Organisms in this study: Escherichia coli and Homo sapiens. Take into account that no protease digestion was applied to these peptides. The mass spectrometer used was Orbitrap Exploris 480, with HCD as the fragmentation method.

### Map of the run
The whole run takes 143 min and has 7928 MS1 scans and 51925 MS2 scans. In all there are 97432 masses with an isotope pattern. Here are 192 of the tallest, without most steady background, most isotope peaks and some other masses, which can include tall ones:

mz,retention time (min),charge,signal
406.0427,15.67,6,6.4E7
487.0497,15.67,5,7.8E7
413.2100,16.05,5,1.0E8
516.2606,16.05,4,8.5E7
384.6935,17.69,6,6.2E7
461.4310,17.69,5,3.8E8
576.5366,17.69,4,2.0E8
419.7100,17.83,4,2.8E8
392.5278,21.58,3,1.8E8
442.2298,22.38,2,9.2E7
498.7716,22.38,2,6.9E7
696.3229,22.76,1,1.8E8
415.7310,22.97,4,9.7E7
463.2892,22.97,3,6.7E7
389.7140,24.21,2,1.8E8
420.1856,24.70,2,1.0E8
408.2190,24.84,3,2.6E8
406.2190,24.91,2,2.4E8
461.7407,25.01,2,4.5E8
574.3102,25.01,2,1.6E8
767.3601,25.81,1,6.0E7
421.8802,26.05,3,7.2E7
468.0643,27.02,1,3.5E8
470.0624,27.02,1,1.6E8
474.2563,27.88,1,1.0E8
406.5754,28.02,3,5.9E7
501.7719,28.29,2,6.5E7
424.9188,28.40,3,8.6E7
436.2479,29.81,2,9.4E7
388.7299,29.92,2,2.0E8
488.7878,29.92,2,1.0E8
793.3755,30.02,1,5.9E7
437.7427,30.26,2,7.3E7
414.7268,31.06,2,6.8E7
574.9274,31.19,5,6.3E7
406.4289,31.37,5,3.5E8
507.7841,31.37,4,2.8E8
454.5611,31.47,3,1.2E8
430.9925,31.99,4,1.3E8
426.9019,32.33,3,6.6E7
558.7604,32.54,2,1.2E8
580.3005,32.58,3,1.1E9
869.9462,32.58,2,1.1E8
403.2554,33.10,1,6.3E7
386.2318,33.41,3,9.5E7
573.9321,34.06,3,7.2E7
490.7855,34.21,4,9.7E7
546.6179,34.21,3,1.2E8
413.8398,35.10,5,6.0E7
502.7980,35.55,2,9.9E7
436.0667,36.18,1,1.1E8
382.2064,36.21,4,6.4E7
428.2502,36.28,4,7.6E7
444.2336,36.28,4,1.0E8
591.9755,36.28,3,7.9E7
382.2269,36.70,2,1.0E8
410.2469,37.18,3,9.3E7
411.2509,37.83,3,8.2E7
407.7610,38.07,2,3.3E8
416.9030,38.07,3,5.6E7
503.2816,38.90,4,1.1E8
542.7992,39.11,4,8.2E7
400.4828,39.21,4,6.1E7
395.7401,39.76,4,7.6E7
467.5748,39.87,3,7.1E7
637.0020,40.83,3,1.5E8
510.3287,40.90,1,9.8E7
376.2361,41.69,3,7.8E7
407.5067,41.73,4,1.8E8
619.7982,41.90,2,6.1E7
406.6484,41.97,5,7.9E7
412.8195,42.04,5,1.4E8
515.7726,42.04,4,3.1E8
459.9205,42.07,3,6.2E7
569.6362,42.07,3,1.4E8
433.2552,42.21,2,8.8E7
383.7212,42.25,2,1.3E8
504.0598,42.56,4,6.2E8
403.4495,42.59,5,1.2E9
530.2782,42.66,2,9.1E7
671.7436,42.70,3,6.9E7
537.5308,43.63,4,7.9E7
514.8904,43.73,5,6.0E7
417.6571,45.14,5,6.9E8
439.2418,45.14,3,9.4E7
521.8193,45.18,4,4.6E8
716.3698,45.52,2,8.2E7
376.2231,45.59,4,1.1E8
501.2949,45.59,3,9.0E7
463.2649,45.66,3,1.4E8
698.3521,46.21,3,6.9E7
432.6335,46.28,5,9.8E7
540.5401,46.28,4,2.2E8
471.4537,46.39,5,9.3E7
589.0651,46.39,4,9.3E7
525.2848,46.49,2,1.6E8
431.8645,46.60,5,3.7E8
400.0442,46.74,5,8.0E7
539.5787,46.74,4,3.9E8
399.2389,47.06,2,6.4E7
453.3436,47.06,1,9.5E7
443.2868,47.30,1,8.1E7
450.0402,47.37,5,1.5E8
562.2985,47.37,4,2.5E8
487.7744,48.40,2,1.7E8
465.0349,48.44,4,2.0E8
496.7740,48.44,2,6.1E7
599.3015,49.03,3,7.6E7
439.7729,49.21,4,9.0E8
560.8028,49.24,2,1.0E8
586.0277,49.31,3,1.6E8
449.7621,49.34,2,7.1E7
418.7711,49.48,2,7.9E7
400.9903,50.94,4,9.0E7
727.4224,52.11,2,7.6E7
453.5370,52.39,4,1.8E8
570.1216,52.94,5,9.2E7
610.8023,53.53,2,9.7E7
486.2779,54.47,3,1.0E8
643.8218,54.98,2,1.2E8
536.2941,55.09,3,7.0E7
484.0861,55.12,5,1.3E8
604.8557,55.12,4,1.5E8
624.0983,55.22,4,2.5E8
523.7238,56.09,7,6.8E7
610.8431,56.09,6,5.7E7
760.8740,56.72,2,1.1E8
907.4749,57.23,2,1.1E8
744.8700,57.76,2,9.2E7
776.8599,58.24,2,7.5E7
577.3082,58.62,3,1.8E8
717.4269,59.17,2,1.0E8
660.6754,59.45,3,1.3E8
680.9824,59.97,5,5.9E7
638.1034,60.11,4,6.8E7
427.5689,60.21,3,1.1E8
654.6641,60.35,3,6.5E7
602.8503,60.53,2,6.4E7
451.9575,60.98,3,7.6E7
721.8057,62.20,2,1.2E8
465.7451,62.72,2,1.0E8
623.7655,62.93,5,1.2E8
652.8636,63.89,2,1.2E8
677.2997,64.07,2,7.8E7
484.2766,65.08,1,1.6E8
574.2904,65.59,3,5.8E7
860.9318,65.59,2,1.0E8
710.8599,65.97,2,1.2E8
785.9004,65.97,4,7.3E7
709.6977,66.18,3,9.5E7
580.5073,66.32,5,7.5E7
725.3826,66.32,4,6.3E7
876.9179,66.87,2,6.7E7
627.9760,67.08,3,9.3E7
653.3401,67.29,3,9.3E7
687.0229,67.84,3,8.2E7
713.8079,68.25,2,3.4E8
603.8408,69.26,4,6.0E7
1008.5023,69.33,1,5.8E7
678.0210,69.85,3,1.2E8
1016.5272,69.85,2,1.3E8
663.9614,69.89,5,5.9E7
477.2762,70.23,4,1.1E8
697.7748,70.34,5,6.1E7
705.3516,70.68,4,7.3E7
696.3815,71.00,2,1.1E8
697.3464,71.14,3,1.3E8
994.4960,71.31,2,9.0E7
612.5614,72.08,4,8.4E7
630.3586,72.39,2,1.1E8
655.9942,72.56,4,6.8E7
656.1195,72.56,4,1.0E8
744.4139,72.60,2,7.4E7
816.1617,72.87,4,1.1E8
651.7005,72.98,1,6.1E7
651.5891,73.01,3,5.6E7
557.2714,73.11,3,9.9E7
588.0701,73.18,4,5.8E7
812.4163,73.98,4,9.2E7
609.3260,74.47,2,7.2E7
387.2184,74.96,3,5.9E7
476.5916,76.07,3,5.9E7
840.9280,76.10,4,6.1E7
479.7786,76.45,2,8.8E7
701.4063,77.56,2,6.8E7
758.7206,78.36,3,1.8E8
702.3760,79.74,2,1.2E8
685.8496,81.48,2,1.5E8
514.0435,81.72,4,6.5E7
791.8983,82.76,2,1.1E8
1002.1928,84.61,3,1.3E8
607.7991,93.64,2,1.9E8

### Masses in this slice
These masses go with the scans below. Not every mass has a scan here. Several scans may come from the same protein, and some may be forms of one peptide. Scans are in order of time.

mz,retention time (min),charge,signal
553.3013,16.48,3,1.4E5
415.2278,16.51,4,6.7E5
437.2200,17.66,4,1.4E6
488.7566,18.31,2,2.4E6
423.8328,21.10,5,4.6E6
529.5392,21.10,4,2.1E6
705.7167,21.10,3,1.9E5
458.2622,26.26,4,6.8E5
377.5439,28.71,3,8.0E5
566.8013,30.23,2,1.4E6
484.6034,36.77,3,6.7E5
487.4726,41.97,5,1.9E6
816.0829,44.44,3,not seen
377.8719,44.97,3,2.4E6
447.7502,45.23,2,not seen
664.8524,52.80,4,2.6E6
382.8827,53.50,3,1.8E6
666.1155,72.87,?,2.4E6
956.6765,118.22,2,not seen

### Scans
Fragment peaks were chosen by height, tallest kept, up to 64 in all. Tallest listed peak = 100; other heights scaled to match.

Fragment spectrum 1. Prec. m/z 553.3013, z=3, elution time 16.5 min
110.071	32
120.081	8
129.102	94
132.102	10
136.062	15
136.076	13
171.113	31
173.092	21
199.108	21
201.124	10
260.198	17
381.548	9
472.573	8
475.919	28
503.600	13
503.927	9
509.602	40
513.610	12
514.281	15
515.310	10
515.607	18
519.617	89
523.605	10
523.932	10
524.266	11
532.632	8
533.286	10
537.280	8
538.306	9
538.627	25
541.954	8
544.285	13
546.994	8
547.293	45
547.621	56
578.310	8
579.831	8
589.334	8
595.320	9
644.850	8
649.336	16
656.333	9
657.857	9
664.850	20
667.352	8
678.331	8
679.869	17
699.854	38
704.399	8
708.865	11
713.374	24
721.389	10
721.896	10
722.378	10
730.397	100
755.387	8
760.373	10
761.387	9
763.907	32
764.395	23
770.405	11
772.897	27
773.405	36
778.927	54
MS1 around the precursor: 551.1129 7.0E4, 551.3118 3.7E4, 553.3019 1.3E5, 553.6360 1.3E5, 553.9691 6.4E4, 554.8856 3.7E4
Proposed sequence: TPTAEEREREAKKL [probable]
Source protein: Alpha-ketoglutarate-dependent dioxygenase FTO (FTO, Q9C0B1)
Fragment assignments: y1 132.102 | y2 260.198 | y8^2 515.310 | y9^2 579.831 | y11^2 679.869 | y12^2 730.397 | y13^2 778.927 | y13^3 519.617 | b2 199.108 | b12^2 699.854 | b13^2 763.907 | y12-18^2 721.389 | y12-17^2 721.896 | y13-17^2 770.405 | b13-17^2 755.387 | a2 171.113 | prec-18^3 547.293 | prec-17^3 547.621

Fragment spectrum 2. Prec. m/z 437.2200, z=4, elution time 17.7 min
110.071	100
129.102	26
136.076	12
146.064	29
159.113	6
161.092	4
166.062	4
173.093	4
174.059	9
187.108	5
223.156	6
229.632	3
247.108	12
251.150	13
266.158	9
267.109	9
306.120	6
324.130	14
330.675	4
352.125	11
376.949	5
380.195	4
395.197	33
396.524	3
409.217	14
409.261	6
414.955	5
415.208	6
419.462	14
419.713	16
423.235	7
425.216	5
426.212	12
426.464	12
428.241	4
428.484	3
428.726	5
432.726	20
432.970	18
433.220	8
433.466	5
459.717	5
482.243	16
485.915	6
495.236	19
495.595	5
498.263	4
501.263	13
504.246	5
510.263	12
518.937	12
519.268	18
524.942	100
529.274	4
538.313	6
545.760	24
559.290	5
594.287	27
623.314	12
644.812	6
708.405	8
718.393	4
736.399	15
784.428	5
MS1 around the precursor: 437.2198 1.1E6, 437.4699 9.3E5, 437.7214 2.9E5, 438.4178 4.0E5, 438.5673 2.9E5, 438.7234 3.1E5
Proposed sequence: (ac)-MKRTPTAEEREREA [confident]
Source protein: Alpha-ketoglutarate-dependent dioxygenase FTO (FTO, Q9C0B1)
Fragment assignments: y4 504.246 | y5^2 330.675 | y6^2 395.197 | y7^2 459.717 | y8^2 495.236 | y9^2 545.760 | y10^2 594.287 | y10^3 396.524 | y11^2 644.812 | y12^3 482.243 | y13^3 524.942 | b1 174.059 | b3^2 229.632 | b4^3 187.108 | a1 146.064 | prec-17^4 432.970 | prec-17^4 iso1 433.220

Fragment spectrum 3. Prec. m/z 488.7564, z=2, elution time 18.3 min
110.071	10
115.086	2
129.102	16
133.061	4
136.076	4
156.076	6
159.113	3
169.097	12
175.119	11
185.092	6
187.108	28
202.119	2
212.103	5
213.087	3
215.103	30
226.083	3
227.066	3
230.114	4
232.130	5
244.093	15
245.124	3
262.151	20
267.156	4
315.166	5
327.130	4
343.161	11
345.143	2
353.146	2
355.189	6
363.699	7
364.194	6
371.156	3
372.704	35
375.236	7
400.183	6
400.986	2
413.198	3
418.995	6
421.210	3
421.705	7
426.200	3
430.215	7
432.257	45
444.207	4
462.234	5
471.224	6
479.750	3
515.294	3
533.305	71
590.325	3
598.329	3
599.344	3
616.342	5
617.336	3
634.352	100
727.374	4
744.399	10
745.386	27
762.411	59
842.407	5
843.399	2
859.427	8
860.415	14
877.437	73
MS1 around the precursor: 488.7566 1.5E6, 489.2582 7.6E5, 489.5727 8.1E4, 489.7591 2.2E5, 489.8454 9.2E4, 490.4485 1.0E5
Proposed sequence: VDQTTGLSR [confident]
Source protein: ELAV-like protein 1 (ELAVL1, Q15717)
Fragment assignments: y1 175.119 | y2 262.151 | y3 375.236 | y4 432.257 | y5 533.305 | y5^2 267.156 | y6 634.352 | y7 762.411 | y8 877.437 | b2 215.103 | b3 343.161 | b4 444.207 | y2-17 245.124 | y5-18 515.294 | y6-18 616.342 | y7-18 744.399 | y7-17 745.386 | y7-18^2 372.704 | y8-18 859.427 | y8-17 860.415 | y8-18^2 430.215 | b4-18 426.200 | a2 187.108 | a3 315.166 | prec-18^2 479.750 | internal QT-28 202.119 | internal QT-18 212.103 | internal QT 230.114 | internal DQ 244.093 | internal DQT-18 327.130 | internal DQT 345.143

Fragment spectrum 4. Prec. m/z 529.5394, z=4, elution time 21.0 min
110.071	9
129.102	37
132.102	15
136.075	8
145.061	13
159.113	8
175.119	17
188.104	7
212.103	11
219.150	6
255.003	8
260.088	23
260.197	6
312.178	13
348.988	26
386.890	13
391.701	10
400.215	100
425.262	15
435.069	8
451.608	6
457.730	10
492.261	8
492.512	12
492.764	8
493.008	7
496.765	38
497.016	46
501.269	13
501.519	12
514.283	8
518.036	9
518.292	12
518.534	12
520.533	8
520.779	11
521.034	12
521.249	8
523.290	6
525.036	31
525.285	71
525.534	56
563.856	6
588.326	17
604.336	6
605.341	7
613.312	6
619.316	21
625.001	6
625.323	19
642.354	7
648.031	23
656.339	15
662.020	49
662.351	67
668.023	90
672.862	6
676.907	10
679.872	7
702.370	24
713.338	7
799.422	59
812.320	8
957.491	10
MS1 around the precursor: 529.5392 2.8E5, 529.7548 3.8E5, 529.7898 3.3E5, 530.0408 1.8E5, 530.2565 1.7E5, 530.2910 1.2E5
Relative to scan 2, the neutral mass is about 369.28 Da heavier. Moved by the same mass, divided by the ion's charge: scan 2's y8^2 to 679.872 (y11^2 here), y12^3 to 605.341 (y15^3 here), y13^3 to 648.031 (y16^3 here).
Proposed sequence: (ac)-MKRTPTAEEREREAKKL [probable]
Source protein: Alpha-ketoglutarate-dependent dioxygenase FTO (FTO, Q9C0B1)
Fragment assignments: y1 132.102 | y2 260.197 | y9^3 386.890 | y11^2 679.872 | y15^3 605.341 | y16^3 648.031 | b8 957.491 | b15^3 619.316 | b16^3 662.020 | b10-17^2 613.312 | prec-18^4 525.036 | prec-17^4 525.285 | prec-17^4 iso1 525.534 | b16^3 iso1 662.351
Apparently also in the isolation window: SGDPNYLHR (2+), giving b2 145.061 | y1 175.119 | b3 260.088 | y2 312.178 | y3 425.262 | y4 588.326 | y5 702.370 | y6 799.422

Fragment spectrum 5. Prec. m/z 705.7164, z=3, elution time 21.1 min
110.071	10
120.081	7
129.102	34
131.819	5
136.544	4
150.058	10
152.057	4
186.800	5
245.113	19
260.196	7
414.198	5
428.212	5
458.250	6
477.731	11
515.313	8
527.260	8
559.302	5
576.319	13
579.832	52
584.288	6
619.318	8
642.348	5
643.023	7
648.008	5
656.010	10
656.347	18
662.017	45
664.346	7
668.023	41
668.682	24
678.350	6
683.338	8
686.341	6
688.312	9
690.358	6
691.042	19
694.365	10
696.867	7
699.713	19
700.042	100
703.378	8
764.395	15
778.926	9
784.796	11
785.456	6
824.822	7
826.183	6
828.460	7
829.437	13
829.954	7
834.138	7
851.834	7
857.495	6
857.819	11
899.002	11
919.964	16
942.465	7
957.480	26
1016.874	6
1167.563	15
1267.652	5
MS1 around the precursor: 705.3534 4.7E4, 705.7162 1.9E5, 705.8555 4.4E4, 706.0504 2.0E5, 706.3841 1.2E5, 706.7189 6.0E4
Against scan 2, the neutral mass is about 369.28 Da heavier. Shifted by that mass, divided by the ion's charge: scan 2's y5^2 to 515.313 (y8^2 here), y6^2 to 579.832 (y9^2 here), y10^2 to 778.926 (y13^2 here), y11^2 to 829.437 (y14^2 here).
Proposed sequence: (ac)-MKRTPTAEEREREAKKL [confident]
Source protein: Alpha-ketoglutarate-dependent dioxygenase FTO (FTO, Q9C0B1)
Fragment assignments: y2 260.196 | y8^2 515.313 | y9^2 579.832 | y13^2 778.926 | y14^2 829.437 | b3 458.250 | b4 559.302 | b5 656.347 | b8 957.480 | b11^2 686.341 | b12^2 764.395 | y15-17^2 899.002 | b15-17^2 919.964 | prec-18^3 699.713 | prec-17^3 700.042

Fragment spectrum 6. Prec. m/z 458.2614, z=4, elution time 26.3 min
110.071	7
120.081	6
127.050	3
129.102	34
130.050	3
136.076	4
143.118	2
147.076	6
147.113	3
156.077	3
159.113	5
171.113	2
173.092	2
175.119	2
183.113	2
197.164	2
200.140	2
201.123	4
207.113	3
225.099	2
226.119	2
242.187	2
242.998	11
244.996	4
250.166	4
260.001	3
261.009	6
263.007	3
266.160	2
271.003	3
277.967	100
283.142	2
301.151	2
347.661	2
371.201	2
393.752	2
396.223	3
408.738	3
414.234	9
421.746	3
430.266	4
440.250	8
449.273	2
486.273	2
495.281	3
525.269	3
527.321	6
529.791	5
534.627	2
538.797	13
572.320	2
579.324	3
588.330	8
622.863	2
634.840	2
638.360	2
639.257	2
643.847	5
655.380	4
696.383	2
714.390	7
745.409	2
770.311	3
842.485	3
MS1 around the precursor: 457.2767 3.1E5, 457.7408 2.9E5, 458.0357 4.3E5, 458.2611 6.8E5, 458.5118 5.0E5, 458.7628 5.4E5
Proposed sequence: GDKILQVSFKTNKSHK [confident]
Source protein: ELAV-like protein 1 (ELAVL1, Q15717)
Fragment assignments: y1 147.113 | y3 371.201 | y6 714.390 | y7 842.485 | y7^2 421.746 | y8^2 495.281 | y9^2 538.797 | y10^2 588.330 | b3 301.151 | b4 414.234 | b5 527.321 | b6 655.380 | y1-18 129.102 | y2-18 266.160 | y6-18 696.383 | y9-18^2 529.791 | y10-18^2 579.324 | y11-17^2 643.847 | b3-18 283.142 | b4-18 396.223 | imm(H) 110.071 | imm(F) 120.081

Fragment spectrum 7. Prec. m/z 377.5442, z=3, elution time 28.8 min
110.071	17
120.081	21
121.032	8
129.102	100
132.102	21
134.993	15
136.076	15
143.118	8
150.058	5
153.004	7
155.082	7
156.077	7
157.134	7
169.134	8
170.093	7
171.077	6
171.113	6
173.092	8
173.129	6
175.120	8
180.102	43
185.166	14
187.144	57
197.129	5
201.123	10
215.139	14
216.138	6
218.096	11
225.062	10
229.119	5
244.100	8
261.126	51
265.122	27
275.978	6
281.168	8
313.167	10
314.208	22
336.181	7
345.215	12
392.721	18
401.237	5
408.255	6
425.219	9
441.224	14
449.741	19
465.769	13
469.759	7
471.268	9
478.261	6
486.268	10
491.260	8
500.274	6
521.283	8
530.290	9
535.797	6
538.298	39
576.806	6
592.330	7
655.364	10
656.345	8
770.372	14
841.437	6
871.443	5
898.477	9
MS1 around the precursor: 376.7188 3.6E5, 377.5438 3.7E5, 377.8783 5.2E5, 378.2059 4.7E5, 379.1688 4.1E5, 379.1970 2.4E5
Proposed sequence: KDAERAINTL [probable]
Source protein: ELAV-like protein 1 (ELAVL1, Q15717)
Fragment assignments: y1 132.102 | b6^2 336.181 | b7^2 392.721 | b8 898.477 | b8^2 449.741 | b9^2 500.274 | y2-18 215.139 | b8-17^2 441.224 | b9-18^2 491.260 | a2 216.138

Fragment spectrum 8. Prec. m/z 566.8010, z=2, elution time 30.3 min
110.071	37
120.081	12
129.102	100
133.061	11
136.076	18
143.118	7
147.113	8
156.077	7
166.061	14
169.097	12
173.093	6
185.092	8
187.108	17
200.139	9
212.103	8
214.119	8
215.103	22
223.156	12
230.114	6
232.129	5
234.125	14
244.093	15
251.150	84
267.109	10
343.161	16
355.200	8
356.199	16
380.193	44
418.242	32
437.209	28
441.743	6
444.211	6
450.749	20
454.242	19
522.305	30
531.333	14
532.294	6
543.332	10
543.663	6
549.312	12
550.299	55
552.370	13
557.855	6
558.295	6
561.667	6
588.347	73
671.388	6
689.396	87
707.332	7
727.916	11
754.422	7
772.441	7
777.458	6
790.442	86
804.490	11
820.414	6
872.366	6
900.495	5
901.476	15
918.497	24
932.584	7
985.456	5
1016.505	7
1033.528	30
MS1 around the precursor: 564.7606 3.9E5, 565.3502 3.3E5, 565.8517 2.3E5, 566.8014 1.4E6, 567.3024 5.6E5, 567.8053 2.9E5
Relative to scan 3, the neutral mass is about 156.09 Da heavier. The peaks in common include scan 3's b2, b3 and b4. Shifted by that mass: scan 3's y2 to 418.242 (y4 here), y4 to 588.347 (y6 here), y5 to 689.396 (y7 here), y6 to 790.442 (y8 here), y7 to 918.497 (y9 here).
Proposed sequence: VDQTTGLSRGV [confident]
Source protein: ELAV-like protein 1 (ELAVL1, Q15717)
Fragment assignments: y4 418.242 | y6 588.347 | y7 689.396 | y8 790.442 | y9 918.497 | y10 1033.528 | b2 215.103 | b3 343.161 | b4 444.211 | y7-18 671.388 | y9-18 900.495 | y9-17 901.476 | y9-18^2 450.749 | y10-17 1016.505 | a2 187.108 | prec-17^2 558.295

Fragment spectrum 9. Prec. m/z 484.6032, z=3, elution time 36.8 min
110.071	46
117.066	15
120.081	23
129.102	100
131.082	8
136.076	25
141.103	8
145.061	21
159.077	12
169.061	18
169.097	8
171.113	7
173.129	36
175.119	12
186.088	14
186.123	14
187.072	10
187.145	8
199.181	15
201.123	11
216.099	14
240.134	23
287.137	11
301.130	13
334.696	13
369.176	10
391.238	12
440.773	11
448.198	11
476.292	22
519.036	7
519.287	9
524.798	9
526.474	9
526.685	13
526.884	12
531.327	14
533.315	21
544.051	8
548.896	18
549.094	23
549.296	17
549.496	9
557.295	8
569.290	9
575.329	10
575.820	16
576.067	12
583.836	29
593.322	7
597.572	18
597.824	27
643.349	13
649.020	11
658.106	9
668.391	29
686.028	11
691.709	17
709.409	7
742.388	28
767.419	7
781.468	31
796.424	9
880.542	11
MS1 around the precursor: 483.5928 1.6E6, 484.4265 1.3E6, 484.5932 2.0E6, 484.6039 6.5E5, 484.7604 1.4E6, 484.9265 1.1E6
Proposed sequence: EGVTNAVLHEVKR [confident]
Source protein: Alpha-ketoglutarate-dependent dioxygenase FTO (FTO, Q9C0B1)
Fragment assignments: y1 175.119 | y4 531.327 | y5 668.391 | y5^2 334.696 | y6 781.468 | y6^2 391.238 | y7 880.542 | y7^2 440.773 | y8^2 476.292 | y9^2 533.315 | y10^2 583.836 | b2 187.072 | y9-17^2 524.798 | y10-17^2 575.329 | b2-18 169.061 | b4-18 369.176 | a2 159.077 | internal TNA 287.137 | imm(H) 110.071

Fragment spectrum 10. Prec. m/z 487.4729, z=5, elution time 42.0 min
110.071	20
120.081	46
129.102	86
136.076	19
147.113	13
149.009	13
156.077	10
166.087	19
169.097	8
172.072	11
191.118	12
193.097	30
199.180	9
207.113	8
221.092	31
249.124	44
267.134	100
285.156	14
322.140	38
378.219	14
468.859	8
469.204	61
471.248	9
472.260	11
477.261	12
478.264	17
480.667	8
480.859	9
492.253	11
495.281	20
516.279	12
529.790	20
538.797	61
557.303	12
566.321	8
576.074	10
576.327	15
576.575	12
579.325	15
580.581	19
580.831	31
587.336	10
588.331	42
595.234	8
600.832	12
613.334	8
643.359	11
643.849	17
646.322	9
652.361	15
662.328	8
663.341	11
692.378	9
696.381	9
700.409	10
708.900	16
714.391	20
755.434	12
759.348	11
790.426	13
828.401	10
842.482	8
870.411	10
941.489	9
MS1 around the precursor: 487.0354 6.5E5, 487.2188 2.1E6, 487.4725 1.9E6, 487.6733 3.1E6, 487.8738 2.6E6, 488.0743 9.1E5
Compared with scan 6, the neutral mass is about 603.31 Da heavier. Shared peaks include scan 6's y1, y6, y7, y8^2, y9^2 and y10^2.
Proposed sequence: NGYRLGDKILQVSFKTNKSHK [confident]
Source protein: ELAV-like protein 1 (ELAVL1, Q15717)
Fragment assignments: y1 147.113 | y6 714.391 | y7 842.482 | y8^2 495.281 | y9^2 538.797 | y10^2 588.331 | y11^2 652.361 | y12^2 708.900 | y18^3 700.409 | b2 172.072 | y1-18 129.102 | y6-18 696.381 | y9-18^2 529.790 | y10-18^2 579.325 | y11-18^2 643.359 | y11-17^2 643.849 | b7-17 759.348 | b10-17^2 557.303 | imm(H) 110.071 | imm(F) 120.081 | imm(Y) 136.076

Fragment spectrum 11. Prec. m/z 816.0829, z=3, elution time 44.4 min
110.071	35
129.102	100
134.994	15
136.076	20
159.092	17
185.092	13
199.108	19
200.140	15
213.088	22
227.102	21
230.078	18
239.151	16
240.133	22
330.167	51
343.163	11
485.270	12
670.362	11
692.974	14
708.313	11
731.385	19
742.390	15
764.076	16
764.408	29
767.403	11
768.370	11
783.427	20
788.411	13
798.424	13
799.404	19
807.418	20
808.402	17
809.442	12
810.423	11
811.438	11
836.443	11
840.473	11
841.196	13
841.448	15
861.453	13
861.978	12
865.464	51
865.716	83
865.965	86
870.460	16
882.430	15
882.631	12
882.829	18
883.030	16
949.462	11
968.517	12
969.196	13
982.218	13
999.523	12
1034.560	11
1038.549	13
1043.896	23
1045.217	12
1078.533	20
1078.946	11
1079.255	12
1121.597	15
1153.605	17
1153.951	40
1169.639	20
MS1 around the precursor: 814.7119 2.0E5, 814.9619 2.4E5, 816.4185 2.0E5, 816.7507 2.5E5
Proposed sequence: not identified

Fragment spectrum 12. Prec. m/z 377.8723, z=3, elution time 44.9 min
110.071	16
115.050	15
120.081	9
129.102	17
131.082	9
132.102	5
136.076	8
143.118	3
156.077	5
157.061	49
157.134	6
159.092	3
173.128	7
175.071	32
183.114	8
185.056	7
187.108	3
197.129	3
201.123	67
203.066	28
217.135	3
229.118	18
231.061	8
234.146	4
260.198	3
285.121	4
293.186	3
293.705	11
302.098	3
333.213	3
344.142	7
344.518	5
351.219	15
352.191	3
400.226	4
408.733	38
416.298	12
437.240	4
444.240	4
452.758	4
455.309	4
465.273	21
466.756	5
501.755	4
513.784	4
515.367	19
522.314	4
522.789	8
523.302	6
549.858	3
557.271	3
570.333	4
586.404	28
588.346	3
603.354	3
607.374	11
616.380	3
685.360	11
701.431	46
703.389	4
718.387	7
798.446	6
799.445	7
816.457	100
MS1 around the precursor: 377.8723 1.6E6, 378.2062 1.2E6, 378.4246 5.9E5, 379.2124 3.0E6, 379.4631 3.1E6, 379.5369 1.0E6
Proposed sequence: SDIDDAVRKL [confident]
Source protein: Activated RNA polymerase II transcriptional coactivator p15 (SUB1, P53999)
Fragment assignments: y1 132.102 | y2 260.198 | y3 416.298 | y4 515.367 | y5 586.404 | y5^2 293.705 | y6 701.431 | y6^2 351.219 | y7 816.457 | y7^2 408.733 | y8^2 465.273 | y9^2 522.789 | b2 203.066 | y7-18 798.446 | y9-18^2 513.784 | b2-18 185.056 | a2 175.071 | internal DI-28 201.123 | internal DI 229.118 | internal DD 231.061 | internal DDA 302.098 | internal DID 344.142 | internal AVRK 455.309 | y7-18 iso1 799.445

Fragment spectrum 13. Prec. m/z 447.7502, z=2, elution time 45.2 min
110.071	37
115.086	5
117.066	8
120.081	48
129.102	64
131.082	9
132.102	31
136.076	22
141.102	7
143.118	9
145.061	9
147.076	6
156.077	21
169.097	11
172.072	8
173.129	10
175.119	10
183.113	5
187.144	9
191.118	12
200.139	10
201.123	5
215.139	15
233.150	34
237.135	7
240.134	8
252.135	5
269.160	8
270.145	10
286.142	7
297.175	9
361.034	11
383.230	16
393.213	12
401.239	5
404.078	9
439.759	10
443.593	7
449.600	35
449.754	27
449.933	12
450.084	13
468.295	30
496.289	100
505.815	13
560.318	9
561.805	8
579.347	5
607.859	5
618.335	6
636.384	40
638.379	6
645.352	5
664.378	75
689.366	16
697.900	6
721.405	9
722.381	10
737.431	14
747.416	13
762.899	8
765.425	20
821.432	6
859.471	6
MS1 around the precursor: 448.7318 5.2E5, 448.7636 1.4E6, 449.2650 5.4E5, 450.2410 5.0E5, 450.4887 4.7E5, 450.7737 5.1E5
Proposed sequence: not identified

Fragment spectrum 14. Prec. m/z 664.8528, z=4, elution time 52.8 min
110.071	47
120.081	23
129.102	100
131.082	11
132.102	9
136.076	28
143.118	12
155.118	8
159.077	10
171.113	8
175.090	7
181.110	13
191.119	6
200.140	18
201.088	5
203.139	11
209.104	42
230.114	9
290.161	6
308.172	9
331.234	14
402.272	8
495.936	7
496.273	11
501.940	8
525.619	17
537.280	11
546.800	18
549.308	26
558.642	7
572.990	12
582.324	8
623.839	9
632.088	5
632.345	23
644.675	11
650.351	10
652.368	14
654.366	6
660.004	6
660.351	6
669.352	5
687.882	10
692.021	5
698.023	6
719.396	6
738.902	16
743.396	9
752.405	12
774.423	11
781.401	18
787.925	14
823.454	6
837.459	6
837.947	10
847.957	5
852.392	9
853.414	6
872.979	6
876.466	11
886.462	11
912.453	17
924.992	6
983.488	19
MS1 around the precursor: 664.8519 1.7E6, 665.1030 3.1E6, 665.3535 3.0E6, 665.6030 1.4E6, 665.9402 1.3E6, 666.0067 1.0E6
Proposed sequence: no reliable match

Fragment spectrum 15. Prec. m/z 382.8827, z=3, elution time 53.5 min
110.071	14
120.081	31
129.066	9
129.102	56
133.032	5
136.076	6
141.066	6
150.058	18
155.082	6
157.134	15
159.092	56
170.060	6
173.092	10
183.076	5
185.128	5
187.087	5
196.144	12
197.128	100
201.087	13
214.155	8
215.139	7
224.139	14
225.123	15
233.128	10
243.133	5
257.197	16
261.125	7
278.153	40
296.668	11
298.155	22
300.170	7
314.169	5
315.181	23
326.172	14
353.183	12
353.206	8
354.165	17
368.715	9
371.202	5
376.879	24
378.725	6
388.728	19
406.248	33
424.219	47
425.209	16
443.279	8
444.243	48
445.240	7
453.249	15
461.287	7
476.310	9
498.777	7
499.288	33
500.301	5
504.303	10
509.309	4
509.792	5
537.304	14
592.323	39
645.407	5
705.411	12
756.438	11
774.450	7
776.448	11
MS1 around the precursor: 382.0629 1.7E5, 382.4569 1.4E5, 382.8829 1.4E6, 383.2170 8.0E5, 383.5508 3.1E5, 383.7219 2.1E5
Proposed sequence: QLEALWKKM [confident]
Source protein: Alpha-ketoglutarate-dependent dioxygenase FTO (FTO, Q9C0B1)
Fragment assignments: y1 150.058 | y2 278.153 | y3 406.248 | y4 592.323 | y4^2 296.668 | y5 705.411 | y5^2 353.206 | y6 776.448 | y6^2 388.728 | y7^2 453.249 | y8^2 509.792 | y2-17 261.125 | y7-18^2 444.243 | b2-18 224.139 | b2-17 225.123 | b3-18 353.183 | b3-17 354.165 | b4-18 424.219 | b5-18 537.304 | a2 214.155 | prec-18^3 376.879 | internal AL-28 157.134 | internal EA-28 173.092 | internal EA-18 183.076 | internal AL 185.128 | internal EA 201.087 | internal LE-28 215.139 | internal LE 243.133 | internal KK 257.197 | internal LW 300.170 | internal LEA 314.169 | internal WK 315.181 | internal WKK 443.279 | imm(W) 159.092

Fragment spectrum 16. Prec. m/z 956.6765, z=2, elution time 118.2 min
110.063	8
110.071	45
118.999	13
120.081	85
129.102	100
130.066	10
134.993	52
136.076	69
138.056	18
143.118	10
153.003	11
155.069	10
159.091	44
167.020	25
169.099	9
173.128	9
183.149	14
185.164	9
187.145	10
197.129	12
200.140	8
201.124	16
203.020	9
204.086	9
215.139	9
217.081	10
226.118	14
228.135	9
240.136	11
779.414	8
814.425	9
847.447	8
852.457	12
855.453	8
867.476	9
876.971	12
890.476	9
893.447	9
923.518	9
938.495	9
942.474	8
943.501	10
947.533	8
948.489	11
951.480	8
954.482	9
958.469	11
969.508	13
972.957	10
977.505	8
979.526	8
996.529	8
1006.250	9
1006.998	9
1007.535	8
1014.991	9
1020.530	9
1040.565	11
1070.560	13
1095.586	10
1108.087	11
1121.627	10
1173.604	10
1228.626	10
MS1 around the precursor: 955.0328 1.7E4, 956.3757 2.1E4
Proposed sequence: unknown

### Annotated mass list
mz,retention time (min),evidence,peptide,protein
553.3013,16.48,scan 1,TPTAEEREREAKKL,FTO
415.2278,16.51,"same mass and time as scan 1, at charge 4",TPTAEEREREAKKL,FTO
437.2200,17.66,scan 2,(ac)-MKRTPTAEEREREA,FTO
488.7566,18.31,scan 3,VDQTTGLSR,ELAVL1
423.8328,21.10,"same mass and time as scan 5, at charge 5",(ac)-MKRTPTAEEREREAKKL,FTO
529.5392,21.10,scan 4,(ac)-MKRTPTAEEREREAKKL,FTO
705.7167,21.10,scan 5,(ac)-MKRTPTAEEREREAKKL,FTO
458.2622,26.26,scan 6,GDKILQVSFKTNKSHK,ELAVL1
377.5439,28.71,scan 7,KDAERAINTL,ELAVL1
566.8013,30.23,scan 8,VDQTTGLSRGV,ELAVL1
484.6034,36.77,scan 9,EGVTNAVLHEVKR,FTO
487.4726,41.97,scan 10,NGYRLGDKILQVSFKTNKSHK,ELAVL1
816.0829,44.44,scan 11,unlabelled,-
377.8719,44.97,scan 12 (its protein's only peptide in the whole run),SDIDDAVRKL,SUB1 (rests on one peptide)
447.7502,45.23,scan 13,unlabelled,-
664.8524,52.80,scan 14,unlabelled,-
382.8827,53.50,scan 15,QLEALWKKM,FTO
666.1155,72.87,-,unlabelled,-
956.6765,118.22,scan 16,unlabelled,-

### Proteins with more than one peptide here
- Scans 1, 2, 4, 5, 9 and 15: 5 peptides of Alpha-ketoglutarate-dependent dioxygenase FTO (FTO, Q9C0B1). These scans cover residues 1-17 and 402-423 of its 505 residues.
- Scans 3, 6, 7, 8 and 10: 5 peptides of ELAV-like protein 1 (ELAVL1, Q15717). These scans cover residues 72-81, 139-149 and 306-326 of its 326 residues.